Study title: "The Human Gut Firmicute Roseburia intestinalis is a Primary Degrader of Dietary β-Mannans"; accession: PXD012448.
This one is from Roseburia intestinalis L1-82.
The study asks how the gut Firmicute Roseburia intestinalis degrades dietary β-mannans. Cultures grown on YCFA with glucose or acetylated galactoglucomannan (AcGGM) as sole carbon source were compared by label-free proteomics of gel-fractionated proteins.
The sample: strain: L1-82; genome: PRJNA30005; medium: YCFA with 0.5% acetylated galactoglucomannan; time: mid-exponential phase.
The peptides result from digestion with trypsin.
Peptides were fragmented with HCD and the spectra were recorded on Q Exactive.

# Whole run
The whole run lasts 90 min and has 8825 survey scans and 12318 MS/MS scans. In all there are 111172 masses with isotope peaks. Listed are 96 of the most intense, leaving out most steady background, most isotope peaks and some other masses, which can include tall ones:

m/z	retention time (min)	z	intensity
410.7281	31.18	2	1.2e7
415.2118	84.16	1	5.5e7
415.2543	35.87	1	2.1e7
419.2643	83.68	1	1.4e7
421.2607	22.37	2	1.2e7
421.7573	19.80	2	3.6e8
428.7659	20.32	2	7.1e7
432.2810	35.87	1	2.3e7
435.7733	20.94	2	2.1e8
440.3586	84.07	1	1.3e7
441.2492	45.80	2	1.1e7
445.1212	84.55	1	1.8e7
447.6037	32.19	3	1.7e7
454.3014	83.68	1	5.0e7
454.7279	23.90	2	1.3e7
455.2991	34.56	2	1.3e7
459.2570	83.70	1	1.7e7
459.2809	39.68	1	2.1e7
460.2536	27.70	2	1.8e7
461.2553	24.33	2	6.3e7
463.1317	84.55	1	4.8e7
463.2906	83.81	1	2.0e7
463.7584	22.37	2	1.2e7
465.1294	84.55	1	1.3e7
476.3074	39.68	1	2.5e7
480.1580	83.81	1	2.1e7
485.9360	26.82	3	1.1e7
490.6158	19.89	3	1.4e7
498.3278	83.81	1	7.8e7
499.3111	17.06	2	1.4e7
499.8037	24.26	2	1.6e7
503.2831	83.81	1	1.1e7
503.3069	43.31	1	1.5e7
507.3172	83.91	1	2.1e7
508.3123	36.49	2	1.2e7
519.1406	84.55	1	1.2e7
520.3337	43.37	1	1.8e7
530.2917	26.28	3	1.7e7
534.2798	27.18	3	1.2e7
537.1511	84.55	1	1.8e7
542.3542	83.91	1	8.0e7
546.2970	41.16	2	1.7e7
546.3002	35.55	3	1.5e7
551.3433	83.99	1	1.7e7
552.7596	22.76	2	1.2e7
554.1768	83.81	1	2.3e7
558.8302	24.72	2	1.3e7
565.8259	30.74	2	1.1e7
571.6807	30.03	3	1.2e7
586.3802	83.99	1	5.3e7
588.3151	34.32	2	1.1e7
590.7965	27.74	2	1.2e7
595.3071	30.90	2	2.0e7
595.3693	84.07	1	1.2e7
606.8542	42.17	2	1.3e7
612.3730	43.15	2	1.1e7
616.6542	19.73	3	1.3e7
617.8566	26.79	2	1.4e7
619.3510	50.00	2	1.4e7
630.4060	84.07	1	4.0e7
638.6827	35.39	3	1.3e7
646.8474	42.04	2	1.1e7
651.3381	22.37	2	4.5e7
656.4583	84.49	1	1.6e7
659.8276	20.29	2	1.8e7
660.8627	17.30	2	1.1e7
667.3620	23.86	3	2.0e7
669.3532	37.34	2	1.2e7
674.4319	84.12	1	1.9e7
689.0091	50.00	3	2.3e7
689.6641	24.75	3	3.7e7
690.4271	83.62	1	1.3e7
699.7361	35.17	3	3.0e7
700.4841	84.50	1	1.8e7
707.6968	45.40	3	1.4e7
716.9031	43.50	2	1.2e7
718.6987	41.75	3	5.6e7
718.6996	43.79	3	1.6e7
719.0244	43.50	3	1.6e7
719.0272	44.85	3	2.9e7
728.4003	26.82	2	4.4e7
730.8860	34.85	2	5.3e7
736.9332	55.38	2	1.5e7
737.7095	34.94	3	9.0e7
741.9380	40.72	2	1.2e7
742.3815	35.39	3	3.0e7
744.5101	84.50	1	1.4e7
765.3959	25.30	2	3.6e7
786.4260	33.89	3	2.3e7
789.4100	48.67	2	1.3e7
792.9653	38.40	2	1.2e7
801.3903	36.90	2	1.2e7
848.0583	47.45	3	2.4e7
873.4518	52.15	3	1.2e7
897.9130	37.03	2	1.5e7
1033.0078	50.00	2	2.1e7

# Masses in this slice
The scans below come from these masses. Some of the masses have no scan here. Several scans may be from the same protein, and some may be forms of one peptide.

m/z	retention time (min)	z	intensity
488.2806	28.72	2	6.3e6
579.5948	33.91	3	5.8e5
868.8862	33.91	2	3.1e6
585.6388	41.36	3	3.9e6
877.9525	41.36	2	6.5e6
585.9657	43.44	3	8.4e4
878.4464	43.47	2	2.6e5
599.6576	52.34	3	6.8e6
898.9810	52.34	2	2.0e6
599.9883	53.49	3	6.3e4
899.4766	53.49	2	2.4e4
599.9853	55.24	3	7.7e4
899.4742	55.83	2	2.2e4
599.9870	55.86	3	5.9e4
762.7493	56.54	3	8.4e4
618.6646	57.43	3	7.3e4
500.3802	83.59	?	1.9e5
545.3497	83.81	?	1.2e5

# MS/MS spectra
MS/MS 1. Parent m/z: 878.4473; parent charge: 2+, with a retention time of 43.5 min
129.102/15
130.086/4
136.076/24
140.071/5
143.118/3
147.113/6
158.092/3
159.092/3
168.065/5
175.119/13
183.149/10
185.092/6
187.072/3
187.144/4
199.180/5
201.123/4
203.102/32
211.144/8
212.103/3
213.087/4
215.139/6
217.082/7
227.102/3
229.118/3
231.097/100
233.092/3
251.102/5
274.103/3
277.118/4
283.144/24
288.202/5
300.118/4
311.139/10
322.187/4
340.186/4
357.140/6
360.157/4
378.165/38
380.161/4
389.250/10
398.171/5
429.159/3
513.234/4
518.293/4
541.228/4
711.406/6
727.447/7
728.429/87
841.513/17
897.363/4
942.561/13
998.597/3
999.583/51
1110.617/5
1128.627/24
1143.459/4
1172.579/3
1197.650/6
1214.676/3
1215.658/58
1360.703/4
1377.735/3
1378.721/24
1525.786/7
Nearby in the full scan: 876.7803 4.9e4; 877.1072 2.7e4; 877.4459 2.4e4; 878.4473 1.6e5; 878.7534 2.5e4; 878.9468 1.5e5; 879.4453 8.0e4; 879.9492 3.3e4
Matched peaks: 175.12 -> y1 | 288.20 -> y2 | 389.25 -> y3 | 518.29 -> y4 | 728.43 -> y6 | 841.51 -> y7 | 942.56 -> y8 | 999.58 -> y9 | 1128.63 -> y10 | 1215.66 -> y11 | 1378.72 -> y12 | 1525.79 -> y13 | 231.10 -> b2 | 378.17 -> b3 | 541.23 -> b4 | 158.09 -> y1-NH3 | 711.41 -> y6-NH3 | 1110.62 -> y10-H2O | 1197.65 -> y11-H2O | 1360.70 -> y12-H2O | 213.09 -> b2-H2O | 360.16 -> b3-H2O | 897.36 -> b8-H2O | 203.10 -> a2 | 513.23 -> a4 | 183.15 -> internal-IP-CO | 187.07 -> internal-EG | 187.14 -> internal-TI-CO | 211.14 -> internal-IP | 215.14 -> internal-TI | 217.08 -> internal-SE | 233.09 -> internal-YS-H2O | 251.10 -> internal-YS | 274.10 -> internal-SEG | 277.12 -> internal-EF | 283.14 -> internal-FY-CO | 311.14 -> internal-FY | 340.19 -> internal-PLQ[+0.9840] | 380.16 -> internal-FYS-H2O | 398.17 -> internal-FYS | 136.08 -> imm. Y
Possible peptides:
#1 TEFYSEGTIPLQ[+0.9840]TLR, probability 0.99

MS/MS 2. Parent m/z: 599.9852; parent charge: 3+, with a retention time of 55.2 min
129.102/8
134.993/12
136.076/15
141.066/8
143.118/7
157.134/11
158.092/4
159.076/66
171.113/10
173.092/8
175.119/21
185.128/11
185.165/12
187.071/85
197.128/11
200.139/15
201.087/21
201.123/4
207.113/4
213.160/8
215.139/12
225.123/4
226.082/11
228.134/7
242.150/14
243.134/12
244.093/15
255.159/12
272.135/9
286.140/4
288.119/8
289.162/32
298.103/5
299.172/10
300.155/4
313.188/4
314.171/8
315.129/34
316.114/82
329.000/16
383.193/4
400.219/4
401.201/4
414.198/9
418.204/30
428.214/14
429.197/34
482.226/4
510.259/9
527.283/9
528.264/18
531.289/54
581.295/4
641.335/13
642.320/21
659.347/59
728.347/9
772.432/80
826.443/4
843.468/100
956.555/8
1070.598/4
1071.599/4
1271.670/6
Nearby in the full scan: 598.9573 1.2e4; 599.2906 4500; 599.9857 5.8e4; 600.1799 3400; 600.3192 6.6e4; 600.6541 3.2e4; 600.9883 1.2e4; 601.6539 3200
Matched peaks: 175.12 -> y1 | 289.16 -> y2 | 418.20 -> y3 | 531.29 -> y4 | 659.35 -> y5 | 772.43 -> y6 | 843.47 -> y7 | 956.56 -> y8 | 1070.60 -> y9 | 187.07 -> b2 | 316.11 -> b3 | 429.20 -> b4 | 528.26 -> b5 | 728.35 -> b7 | 158.09 -> y1-NH3 | 272.14 -> y2-NH3 | 641.34 -> y5-H2O | 642.32 -> y5-NH3 | 826.44 -> y7-NH3 | 527.28 -> y9-NH3(2+) | 298.10 -> b3-H2O | 510.26 -> b5-H2O | 581.30 -> b6-H2O | 159.08 -> a2 | 288.12 -> a3 | 401.20 -> a4 | 143.12 -> internal-VA-CO | 157.13 -> internal-IA-CO | 171.11 -> internal-VA | 173.09 -> internal-AQ[+0.9840]-CO | 185.13 -> internal-IA | 185.17 -> internal-LV-CO | 200.14 -> internal-NI-CO | 201.09 -> internal-AQ[+0.9840] | 213.16 -> internal-LV | 215.14 -> internal-Q[+0.9840]L-CO | 226.08 -> internal-EN-H2O | 228.13 -> internal-NI | 242.15 -> internal-LQ | 243.13 -> internal-Q[+0.9840]L | 244.09 -> internal-EN | 299.17 -> internal-NIA | 300.16 -> internal-VAE | 313.19 -> internal-ALQ | 314.17 -> internal-AQ[+0.9840]L | 315.13 -> internal-AEN | 414.20 -> internal-VAEN | 428.21 -> internal-AENI | 1071.60 -> y9 iso1
Possible peptides:
#1 DAQ[+0.9840]LVAENIALQLENR, probability 0.98

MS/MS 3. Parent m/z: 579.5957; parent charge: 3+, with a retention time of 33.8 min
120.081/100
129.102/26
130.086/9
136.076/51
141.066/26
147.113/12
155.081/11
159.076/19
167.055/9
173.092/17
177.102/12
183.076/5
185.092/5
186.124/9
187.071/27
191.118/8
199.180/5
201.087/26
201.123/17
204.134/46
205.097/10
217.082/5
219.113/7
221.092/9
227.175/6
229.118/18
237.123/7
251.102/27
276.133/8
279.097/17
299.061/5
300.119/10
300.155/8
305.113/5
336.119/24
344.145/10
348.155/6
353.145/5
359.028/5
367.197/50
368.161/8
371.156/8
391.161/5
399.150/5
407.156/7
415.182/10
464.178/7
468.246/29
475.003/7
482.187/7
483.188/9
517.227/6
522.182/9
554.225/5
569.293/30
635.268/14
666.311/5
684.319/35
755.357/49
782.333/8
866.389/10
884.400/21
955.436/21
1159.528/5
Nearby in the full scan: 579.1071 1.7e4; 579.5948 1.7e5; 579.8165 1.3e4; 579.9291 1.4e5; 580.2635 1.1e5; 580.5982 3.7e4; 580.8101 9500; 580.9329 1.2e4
Matched peaks: 147.11 -> y1 | 204.13 -> y2 | 367.20 -> y3 | 468.25 -> y4 | 569.29 -> y5 | 684.32 -> y6 | 755.36 -> y7 | 884.40 -> y8 | 955.44 -> y9 | 1159.53 -> y11 | 187.07 -> b2 | 300.16 -> b3 | 415.18 -> b4 | 635.27 -> b6 | 782.33 -> b7 | 129.10 -> y1-H2O | 130.09 -> y1-NH3 | 186.12 -> y2-H2O | 666.31 -> y6-H2O | 866.39 -> y8-H2O | 159.08 -> a2 | 173.09 -> internal-AE-CO | 177.10 -> internal-GF-CO | 183.08 -> internal-AE-H2O | 191.12 -> internal-FA-CO | 201.09 -> internal-AE | 201.12 -> internal-DI-CO | 205.10 -> internal-GF | 217.08 -> internal-DT | 219.11 -> internal-FA | 221.09 -> internal-YG | 229.12 -> internal-DI | 251.10 -> internal-DY-CO | 276.13 -> internal-GFA | 279.10 -> internal-DY | 336.12 -> internal-DYG | 344.15 -> internal-DID | 348.16 -> internal-FAE | 368.16 -> internal-YGF | 483.19 -> internal-DYGF | 120.08 -> imm. F | 136.08 -> imm. Y
Possible peptides:
#1 ADIDYGFAEADTTYGK, probability 0.99

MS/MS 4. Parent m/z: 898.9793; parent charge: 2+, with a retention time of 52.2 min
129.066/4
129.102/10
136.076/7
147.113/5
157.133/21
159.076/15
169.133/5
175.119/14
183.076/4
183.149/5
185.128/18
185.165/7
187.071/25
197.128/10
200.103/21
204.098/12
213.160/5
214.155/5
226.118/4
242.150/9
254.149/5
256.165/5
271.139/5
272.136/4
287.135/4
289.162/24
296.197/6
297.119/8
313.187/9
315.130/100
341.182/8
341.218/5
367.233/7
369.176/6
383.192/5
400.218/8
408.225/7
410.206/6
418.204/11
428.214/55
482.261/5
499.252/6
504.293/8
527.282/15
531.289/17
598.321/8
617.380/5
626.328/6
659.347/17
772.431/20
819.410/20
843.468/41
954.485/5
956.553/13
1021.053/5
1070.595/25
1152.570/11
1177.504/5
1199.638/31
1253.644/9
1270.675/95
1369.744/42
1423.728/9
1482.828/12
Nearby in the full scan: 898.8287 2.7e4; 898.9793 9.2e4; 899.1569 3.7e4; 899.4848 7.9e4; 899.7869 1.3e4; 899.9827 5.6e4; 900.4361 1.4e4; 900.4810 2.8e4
Against scan 2, this peptide measures about 0.99 Da lighter. Recurring here: that scan's y2, y3, y4, y5, y6, y7, y8 and y9. Moved by the same mass: that scan's b3 to 315.13, b4 to 428.21, b5 to 527.28.
Matched peaks: 175.12 -> y1 | 289.16 -> y2 | 418.20 -> y3 | 531.29 -> y4 | 659.35 -> y5 | 772.43 -> y6 | 843.47 -> y7 | 956.55 -> y8 | 1070.60 -> y9 | 1199.64 -> y10 | 1270.68 -> y11 | 1369.74 -> y12 | 1482.83 -> y13 | 187.07 -> b2 | 315.13 -> b3 | 428.21 -> b4 | 527.28 -> b5 | 598.32 -> b6 | 954.49 -> b9 | 272.14 -> y2-NH3 | 1253.64 -> y11-NH3 | 297.12 -> b3-H2O | 410.21 -> b4-H2O | 159.08 -> a2 | 287.14 -> a3 | 400.22 -> a4 | 157.13 -> internal-IA-CO | 185.13 -> internal-IA | 185.17 -> internal-LV-CO | 200.10 -> internal-AQ | 213.16 -> internal-LV | 214.16 -> internal-QL-CO | 242.15 -> internal-QL | 313.19 -> internal-AQL | 341.22 -> internal-QLV
Possible peptides:
#1 DAQLVAENIALQLENR, probability 0.99

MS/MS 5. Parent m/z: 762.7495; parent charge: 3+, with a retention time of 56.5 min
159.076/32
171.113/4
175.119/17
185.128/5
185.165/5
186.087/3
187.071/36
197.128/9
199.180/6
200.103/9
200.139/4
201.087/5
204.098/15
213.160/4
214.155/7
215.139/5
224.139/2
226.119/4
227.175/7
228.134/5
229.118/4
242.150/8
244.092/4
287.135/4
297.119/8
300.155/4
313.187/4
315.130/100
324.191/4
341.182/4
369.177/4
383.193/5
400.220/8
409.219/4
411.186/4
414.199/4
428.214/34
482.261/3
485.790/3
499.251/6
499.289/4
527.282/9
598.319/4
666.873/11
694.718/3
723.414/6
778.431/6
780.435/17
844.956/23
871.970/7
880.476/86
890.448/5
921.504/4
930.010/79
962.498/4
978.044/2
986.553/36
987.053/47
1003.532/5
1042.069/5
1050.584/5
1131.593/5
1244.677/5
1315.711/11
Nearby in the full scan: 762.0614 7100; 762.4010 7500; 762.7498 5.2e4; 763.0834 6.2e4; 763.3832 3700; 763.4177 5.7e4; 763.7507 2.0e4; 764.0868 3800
Compared with scan 4, the neutral mass is about 489.28 Da heavier. The peaks in common include that scan's b2, b3, b4, b5, b6 and y1. Shifted by that mass: that scan's y2 to 778.43 (y6 here).
Matched peaks: 175.12 -> y1 | 409.22 -> y3 | 778.43 -> y6 | 666.87 -> y11(2+) | 723.41 -> y12(2+) | 780.44 -> y13(2+) | 844.96 -> y14(2+) | 880.48 -> y15(2+) | 930.01 -> y16(2+) | 986.55 -> y17(2+) | 1050.58 -> y18(2+) | 187.07 -> b2 | 315.13 -> b3 | 428.21 -> b4 | 527.28 -> b5 | 598.32 -> b6 | 890.45 -> y7-NH3 | 1003.53 -> y8-NH3 | 1131.59 -> y9-NH3 | 1244.68 -> y10-NH3 | 1315.71 -> y11-NH3 | 871.97 -> y15-NH3(2+) | 921.50 -> y16-NH3(2+) | 978.04 -> y17-NH3(2+) | 1042.07 -> y18-NH3(2+) | 297.12 -> b3-H2O | 411.19 -> b4-NH3 | 159.08 -> a2 | 287.14 -> a3 | 400.22 -> a4 | 499.29 -> a5 | 171.11 -> internal-VA | 185.13 -> internal-IA | 185.17 -> internal-LV-CO | 200.10 -> internal-AQ | 200.14 -> internal-NI-CO | 201.09 -> internal-AE | 213.16 -> internal-LV | 214.16 -> internal-QL-CO | 228.13 -> internal-NI | 242.15 -> internal-QL | 244.09 -> internal-EN | 300.16 -> internal-VAE | 313.19 -> internal-AQL | 414.20 -> internal-VAEN | 987.05 -> y17(2+) iso1
Possible peptides:
#1 DAQLVAENIALQLENRVSFR, probability 0.99

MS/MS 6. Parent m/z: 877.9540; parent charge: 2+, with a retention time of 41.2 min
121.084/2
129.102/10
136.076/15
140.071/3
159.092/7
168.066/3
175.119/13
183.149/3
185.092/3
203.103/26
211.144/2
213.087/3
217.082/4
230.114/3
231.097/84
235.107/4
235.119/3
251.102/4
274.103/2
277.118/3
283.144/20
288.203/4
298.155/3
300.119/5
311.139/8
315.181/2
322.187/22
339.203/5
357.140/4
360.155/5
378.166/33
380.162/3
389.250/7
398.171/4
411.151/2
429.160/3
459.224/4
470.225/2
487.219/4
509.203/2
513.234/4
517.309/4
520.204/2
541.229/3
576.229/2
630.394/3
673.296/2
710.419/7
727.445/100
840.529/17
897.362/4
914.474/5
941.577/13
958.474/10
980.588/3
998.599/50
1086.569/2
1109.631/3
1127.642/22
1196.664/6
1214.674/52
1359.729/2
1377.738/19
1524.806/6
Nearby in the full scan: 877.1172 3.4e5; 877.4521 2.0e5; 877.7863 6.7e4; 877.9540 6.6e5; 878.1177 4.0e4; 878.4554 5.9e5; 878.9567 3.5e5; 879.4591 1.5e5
Relative to scan 1, the neutral mass is about 0.99 Da lighter. Shared peaks include that scan's b2, b3, b4, y1, y2 and y3. Shifted by that mass: scan 1's y4 to 517.31, y6 to 727.45, y7 to 840.53, y8 to 941.58, y9 to 998.60.
Matched peaks: 175.12 -> y1 | 288.20 -> y2 | 389.25 -> y3 | 517.31 -> y4 | 630.39 -> y5 | 727.45 -> y6 | 840.53 -> y7 | 941.58 -> y8 | 998.60 -> y9 | 1127.64 -> y10 | 1214.67 -> y11 | 1377.74 -> y12 | 1524.81 -> y13 | 231.10 -> b2 | 378.17 -> b3 | 541.23 -> b4 | 710.42 -> y6-NH3 | 980.59 -> y9-H2O | 1109.63 -> y10-H2O | 1196.66 -> y11-H2O | 1359.73 -> y12-H2O | 213.09 -> b2-H2O | 360.16 -> b3-H2O | 897.36 -> b8-H2O | 203.10 -> a2 | 513.23 -> a4 | 183.15 -> internal-IP-CO | 211.14 -> internal-IP | 217.08 -> internal-SE | 230.11 -> internal-QT | 251.10 -> internal-YS | 274.10 -> internal-SEG | 277.12 -> internal-EF | 283.14 -> internal-FY-CO | 311.14 -> internal-FY | 339.20 -> internal-PLQ | 380.16 -> internal-FYS-H2O | 398.17 -> internal-FYS | 136.08 -> imm. Y
Possible peptides:
#1 TEFYSEGTIPLQTLR, probability 0.99

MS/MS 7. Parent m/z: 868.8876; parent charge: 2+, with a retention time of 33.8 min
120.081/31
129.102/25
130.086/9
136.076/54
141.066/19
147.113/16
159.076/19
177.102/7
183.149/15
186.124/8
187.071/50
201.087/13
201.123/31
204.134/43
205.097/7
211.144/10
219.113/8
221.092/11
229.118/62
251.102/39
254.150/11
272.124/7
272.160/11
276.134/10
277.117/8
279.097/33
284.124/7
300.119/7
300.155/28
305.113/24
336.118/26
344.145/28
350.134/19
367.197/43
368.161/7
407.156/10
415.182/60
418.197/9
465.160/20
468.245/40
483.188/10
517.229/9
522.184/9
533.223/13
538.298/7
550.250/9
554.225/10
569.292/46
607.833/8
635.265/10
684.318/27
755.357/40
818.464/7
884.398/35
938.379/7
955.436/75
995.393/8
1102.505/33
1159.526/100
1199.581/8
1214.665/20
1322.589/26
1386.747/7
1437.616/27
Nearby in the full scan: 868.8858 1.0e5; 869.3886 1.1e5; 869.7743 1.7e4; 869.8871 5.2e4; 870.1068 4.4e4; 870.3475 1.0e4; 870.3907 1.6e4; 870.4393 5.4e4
The same neutral mass as scan 3, at another charge and at about the same time. Shared peaks include that scan's y3, y4, y5, y6, y7, y8, y9 and y11.
Matched peaks: 147.11 -> y1 | 204.13 -> y2 | 367.20 -> y3 | 468.25 -> y4 | 569.29 -> y5 | 684.32 -> y6 | 755.36 -> y7 | 884.40 -> y8 | 955.44 -> y9 | 1102.51 -> y10 | 1159.53 -> y11 | 1322.59 -> y12 | 1437.62 -> y13 | 187.07 -> b2 | 300.16 -> b3 | 415.18 -> b4 | 635.27 -> b6 | 129.10 -> y1-H2O | 130.09 -> y1-NH3 | 186.12 -> y2-H2O | 159.08 -> a2 | 272.16 -> a3 | 177.10 -> internal-GF-CO | 201.09 -> internal-AE | 201.12 -> internal-DI-CO | 205.10 -> internal-GF | 219.11 -> internal-FA | 221.09 -> internal-YG | 229.12 -> internal-DI | 251.10 -> internal-DY-CO | 272.12 -> internal-AEA | 276.13 -> internal-GFA | 279.10 -> internal-DY | 336.12 -> internal-DYG | 344.15 -> internal-DID | 368.16 -> internal-YGF | 483.19 -> internal-DYGF | 120.08 -> imm. F | 136.08 -> imm. Y
Possible peptides:
#1 ADIDYGFAEADTTYGK, probability 0.99

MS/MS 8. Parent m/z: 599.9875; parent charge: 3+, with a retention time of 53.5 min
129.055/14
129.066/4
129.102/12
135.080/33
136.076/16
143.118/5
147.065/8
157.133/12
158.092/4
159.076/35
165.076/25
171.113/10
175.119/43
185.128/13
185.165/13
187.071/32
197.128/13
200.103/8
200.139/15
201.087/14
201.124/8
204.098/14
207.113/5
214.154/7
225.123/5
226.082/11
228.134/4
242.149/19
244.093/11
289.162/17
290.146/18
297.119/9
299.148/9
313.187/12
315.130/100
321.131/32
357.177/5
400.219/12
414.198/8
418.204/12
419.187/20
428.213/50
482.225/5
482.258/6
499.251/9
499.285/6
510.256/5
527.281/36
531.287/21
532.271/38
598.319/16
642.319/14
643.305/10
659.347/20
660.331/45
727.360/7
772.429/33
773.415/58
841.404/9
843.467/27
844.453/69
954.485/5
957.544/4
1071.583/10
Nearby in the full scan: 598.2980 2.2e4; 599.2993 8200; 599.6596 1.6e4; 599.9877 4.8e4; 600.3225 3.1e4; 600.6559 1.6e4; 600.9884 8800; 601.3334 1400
Against scan 4, the neutral mass is about 1.00 Da heavier. Shared peaks include scan 4's b2, b3, b4, b5, b6, b9 and y1. Shifted by that mass: scan 4's y5 to 660.33, y6 to 773.42, y7 to 844.45, y8 to 957.54, y9 to 1071.58.
Matched peaks: 175.12 -> y1 | 290.15 -> y2 | 419.19 -> y3 | 532.27 -> y4 | 660.33 -> y5 | 773.42 -> y6 | 844.45 -> y7 | 957.54 -> y8 | 1071.58 -> y9 | 187.07 -> b2 | 315.13 -> b3 | 428.21 -> b4 | 527.28 -> b5 | 598.32 -> b6 | 727.36 -> b7 | 841.40 -> b8 | 954.49 -> b9 | 158.09 -> y1-NH3 | 642.32 -> y5-H2O | 643.31 -> y5-NH3 | 297.12 -> b3-H2O | 510.26 -> b5-NH3 | 159.08 -> a2 | 400.22 -> a4 | 499.29 -> a5 | 143.12 -> internal-VA-CO | 157.13 -> internal-IA-CO | 171.11 -> internal-VA | 185.13 -> internal-IA | 200.10 -> internal-AQ | 200.14 -> internal-NI-CO | 201.09 -> internal-AE | 214.15 -> internal-QL-CO | 226.08 -> internal-EN-H2O | 228.13 -> internal-NI | 242.15 -> internal-QL | 244.09 -> internal-EN | 313.19 -> internal-AQL | 357.18 -> internal-ENI | 414.20 -> internal-VAEN
Possible peptides:
#1 DAQLVAENIALQLEN[+0.9840]R, probability 0.95

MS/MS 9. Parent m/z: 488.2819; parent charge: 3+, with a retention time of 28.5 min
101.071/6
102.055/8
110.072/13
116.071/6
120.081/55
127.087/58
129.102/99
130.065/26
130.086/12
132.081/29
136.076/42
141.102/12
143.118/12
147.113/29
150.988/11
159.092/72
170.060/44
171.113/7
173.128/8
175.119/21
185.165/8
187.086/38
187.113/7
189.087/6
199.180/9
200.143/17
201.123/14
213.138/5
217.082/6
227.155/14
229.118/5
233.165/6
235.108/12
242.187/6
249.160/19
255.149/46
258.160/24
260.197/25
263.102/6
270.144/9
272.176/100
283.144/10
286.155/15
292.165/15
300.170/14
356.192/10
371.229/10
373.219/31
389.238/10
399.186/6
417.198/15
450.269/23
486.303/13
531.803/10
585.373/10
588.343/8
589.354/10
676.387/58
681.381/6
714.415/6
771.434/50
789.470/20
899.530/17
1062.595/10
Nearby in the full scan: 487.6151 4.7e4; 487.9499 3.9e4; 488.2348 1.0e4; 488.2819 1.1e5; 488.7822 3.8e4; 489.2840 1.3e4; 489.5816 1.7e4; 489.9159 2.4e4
Matched peaks: 175.12 -> y1 | 373.22 -> y3 | 187.11 -> y3(2+) | 486.30 -> y4 | 585.37 -> y5 | 714.42 -> y6 | 771.43 -> y7 | 899.53 -> y8 | 450.27 -> y8(2+) | 1062.60 -> y9 | 531.80 -> y9(2+) | 588.34 -> y10(2+) | 681.38 -> y11(2+) | 286.16 -> b2 | 356.19 -> y3-NH3 | 258.16 -> a2 | 102.06 -> imm. E | 136.08 -> imm. Y | 159.09 -> imm. W
Possible peptides:
#1 VWIYKGEVLPTR isolated at M+2, probability 0.99

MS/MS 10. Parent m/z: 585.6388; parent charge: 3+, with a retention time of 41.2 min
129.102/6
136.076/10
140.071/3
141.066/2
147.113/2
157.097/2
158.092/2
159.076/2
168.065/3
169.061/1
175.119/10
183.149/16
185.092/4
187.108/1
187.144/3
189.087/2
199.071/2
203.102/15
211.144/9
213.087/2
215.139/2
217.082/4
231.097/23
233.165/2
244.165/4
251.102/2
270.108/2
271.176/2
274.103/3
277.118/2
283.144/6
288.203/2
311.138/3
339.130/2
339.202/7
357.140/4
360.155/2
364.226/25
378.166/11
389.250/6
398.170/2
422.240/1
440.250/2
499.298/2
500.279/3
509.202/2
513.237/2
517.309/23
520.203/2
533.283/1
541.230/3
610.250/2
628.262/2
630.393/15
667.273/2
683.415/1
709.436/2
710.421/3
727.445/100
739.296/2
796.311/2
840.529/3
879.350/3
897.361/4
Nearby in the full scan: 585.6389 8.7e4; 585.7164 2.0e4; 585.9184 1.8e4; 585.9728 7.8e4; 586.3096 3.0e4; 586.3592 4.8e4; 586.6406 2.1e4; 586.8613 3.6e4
Same neutral mass as scan 6, in a different charge state and at about the same time. The peaks in common include scan 6's b4, y1, y2, y3, y4, y5, y6 and y7.
Matched peaks: 175.12 -> y1 | 288.20 -> y2 | 389.25 -> y3 | 517.31 -> y4 | 630.39 -> y5 | 727.45 -> y6 | 364.23 -> y6(2+) | 840.53 -> y7 | 231.10 -> b2 | 378.17 -> b3 | 541.23 -> b4 | 628.26 -> b5 | 158.09 -> y1-NH3 | 271.18 -> y2-NH3 | 499.30 -> y4-H2O | 500.28 -> y4-NH3 | 709.44 -> y6-H2O | 710.42 -> y6-NH3 | 213.09 -> b2-H2O | 360.16 -> b3-H2O | 610.25 -> b5-H2O | 739.30 -> b6-H2O | 796.31 -> b7-H2O | 897.36 -> b8-H2O | 203.10 -> a2 | 513.24 -> a4 | 141.07 -> internal-GT-H2O | 159.08 -> internal-GT | 183.15 -> internal-IP-CO | 187.14 -> internal-TI-CO | 189.09 -> internal-SE-CO | 199.07 -> internal-SE-H2O | 211.14 -> internal-IP | 215.14 -> internal-TI | 217.08 -> internal-SE | 251.10 -> internal-YS | 274.10 -> internal-SEG | 277.12 -> internal-EF | 283.14 -> internal-FY-CO | 311.14 -> internal-FY | 339.20 -> internal-PLQ | 398.17 -> internal-FYS | 440.25 -> internal-PLQT | 136.08 -> imm. Y
Possible peptides:
#1 TEFYSEGTIPLQTLR, probability 0.99

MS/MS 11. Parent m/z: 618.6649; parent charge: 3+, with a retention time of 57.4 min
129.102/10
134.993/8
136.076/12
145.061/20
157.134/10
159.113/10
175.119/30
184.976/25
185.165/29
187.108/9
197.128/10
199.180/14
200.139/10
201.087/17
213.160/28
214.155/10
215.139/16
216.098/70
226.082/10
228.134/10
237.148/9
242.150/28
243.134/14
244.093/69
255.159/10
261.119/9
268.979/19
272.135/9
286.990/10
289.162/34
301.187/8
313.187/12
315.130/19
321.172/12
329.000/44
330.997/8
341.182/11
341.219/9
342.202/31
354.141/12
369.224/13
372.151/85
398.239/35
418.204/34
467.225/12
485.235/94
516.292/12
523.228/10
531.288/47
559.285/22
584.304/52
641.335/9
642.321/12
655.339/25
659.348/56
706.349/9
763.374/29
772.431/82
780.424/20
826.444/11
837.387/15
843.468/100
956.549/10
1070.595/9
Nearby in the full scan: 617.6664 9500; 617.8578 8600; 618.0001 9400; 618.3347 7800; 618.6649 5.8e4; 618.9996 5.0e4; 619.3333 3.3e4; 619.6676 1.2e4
Relative to scan 4, the neutral mass is about 57.03 Da heavier. The peaks in common include that scan's y2, y3, y4, y5, y6, y7, y8 and y9. Moved by the same mass: that scan's b2 to 244.09, b3 to 372.15, b4 to 485.24, b5 to 584.30, b6 to 655.34.
Matched peaks: 175.12 -> y1 | 289.16 -> y2 | 418.20 -> y3 | 531.29 -> y4 | 659.35 -> y5 | 772.43 -> y6 | 843.47 -> y7 | 956.55 -> y8 | 1070.60 -> y9 | 244.09 -> b2 | 372.15 -> b3 | 485.24 -> b4 | 584.30 -> b5 | 655.34 -> b6 | 272.14 -> y2-NH3 | 641.34 -> y5-H2O | 642.32 -> y5-NH3 | 321.17 -> y5-H2O(2+) | 826.44 -> y7-NH3 | 226.08 -> b2-H2O | 354.14 -> b3-H2O | 467.23 -> b4-H2O | 145.06 -> a1 | 216.10 -> a2 | 185.17 -> internal-LV-CO | 200.14 -> internal-NI-CO | 201.09 -> internal-AE | 213.16 -> internal-LV | 214.16 -> internal-QL-CO | 215.14 -> internal-LE-CO | 228.13 -> internal-NI | 242.15 -> internal-QL | 243.13 -> internal-LE | 313.19 -> internal-AQL | 315.13 -> internal-AEN | 341.22 -> internal-QLV
Possible peptides:
#1 [+57.0215]-DAQLVAENIALQLENR, probability 0.70

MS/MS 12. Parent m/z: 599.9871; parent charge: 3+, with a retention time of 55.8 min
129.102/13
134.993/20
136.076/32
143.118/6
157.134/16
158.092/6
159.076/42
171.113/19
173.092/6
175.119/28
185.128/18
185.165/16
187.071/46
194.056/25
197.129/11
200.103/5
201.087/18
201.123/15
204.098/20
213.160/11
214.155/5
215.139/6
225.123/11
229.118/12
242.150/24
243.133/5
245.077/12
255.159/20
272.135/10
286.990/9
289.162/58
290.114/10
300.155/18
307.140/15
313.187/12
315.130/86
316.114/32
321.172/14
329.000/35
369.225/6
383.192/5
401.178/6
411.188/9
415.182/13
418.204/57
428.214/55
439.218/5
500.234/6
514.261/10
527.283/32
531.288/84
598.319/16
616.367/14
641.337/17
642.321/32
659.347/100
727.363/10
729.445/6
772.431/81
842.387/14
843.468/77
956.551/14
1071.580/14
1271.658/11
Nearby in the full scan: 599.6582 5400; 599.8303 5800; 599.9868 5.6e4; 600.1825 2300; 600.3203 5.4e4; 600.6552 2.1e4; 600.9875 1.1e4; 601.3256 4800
Same precursor as scan 8, but 2 min later. A modification may sit on another residue here, which would move the fragments between the two sites. The peaks in common include that scan's b2, b3, b4, b5, b6, b7, y1 and y9.
Matched peaks: 175.12 -> y1 | 289.16 -> y2 | 418.20 -> y3 | 531.29 -> y4 | 659.35 -> y5 | 772.43 -> y6 | 843.47 -> y7 | 956.55 -> y8 | 1071.58 -> y9 | 1271.66 -> y11 | 187.07 -> b2 | 315.13 -> b3 | 428.21 -> b4 | 527.28 -> b5 | 598.32 -> b6 | 727.36 -> b7 | 842.39 -> b8 | 158.09 -> y1-NH3 | 272.14 -> y2-NH3 | 401.18 -> y3-NH3 | 514.26 -> y4-NH3 | 641.34 -> y5-H2O | 642.32 -> y5-NH3 | 321.17 -> y5-H2O(2+) | 411.19 -> b4-NH3 | 159.08 -> a2 | 143.12 -> internal-VA-CO | 157.13 -> internal-IA-CO | 171.11 -> internal-VA | 173.09 -> internal-AE-CO | 185.13 -> internal-IA | 185.17 -> internal-LV-CO | 200.10 -> internal-AQ | 201.09 -> internal-AE | 201.12 -> internal-N[+0.9840]I-CO | 213.16 -> internal-LV | 214.16 -> internal-QL-CO | 215.14 -> internal-LE-CO | 225.12 -> internal-LE-H2O | 229.12 -> internal-N[+0.9840]I | 242.15 -> internal-QL | 243.13 -> internal-LE | 245.08 -> internal-EN[+0.9840] | 300.16 -> internal-VAE | 313.19 -> internal-AQL | 316.11 -> internal-AEN[+0.9840] | 415.18 -> internal-VAEN[+0.9840]
Possible peptides:
#1 DAQLVAEN[+0.9840]IALQLENR, probability 0.99

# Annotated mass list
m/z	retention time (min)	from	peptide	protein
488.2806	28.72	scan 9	VWIYKGEVLPTR isolated at M+2	rpsC
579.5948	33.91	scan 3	ADIDYGFAEADTTYGK	rpsC
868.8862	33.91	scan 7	ADIDYGFAEADTTYGK	rpsC
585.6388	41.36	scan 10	TEFYSEGTIPLQTLR	rpsC
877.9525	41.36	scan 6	TEFYSEGTIPLQTLR	rpsC
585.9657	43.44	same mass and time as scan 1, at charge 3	TEFYSEGTIPLQ[+0.9840]TLR	rpsC
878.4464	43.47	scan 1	TEFYSEGTIPLQ[+0.9840]TLR	rpsC
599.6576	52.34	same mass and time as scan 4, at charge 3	DAQLVAENIALQLENR	rpsC
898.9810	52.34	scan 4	DAQLVAENIALQLENR	rpsC
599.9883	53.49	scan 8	DAQLVAENIALQLEN[+0.9840]R	rpsC
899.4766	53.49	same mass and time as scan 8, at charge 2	DAQLVAENIALQLEN[+0.9840]R	rpsC
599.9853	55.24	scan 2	DAQ[+0.9840]LVAENIALQLENR	rpsC
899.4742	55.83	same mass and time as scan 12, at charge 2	DAQLVAEN[+0.9840]IALQLENR	rpsC
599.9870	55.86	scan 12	DAQLVAEN[+0.9840]IALQLENR	rpsC
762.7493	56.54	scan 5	DAQLVAENIALQLENRVSFR	rpsC
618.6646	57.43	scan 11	[+57.0215]-DAQLVAENIALQLENR (uncertain)	rpsC, if the peptide is right
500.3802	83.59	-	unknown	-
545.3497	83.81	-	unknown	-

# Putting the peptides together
- Scans 1, 2, 3, 4, 5, 6, 7, 8, 9, 10 and 12: 5 peptides of Small ribosomal subunit protein uS3 (rpsC, C7GCZ9). These scans cover residues 111-130, 164-194 and 199-210 of its 218 residues. Scan 11 may belong here too.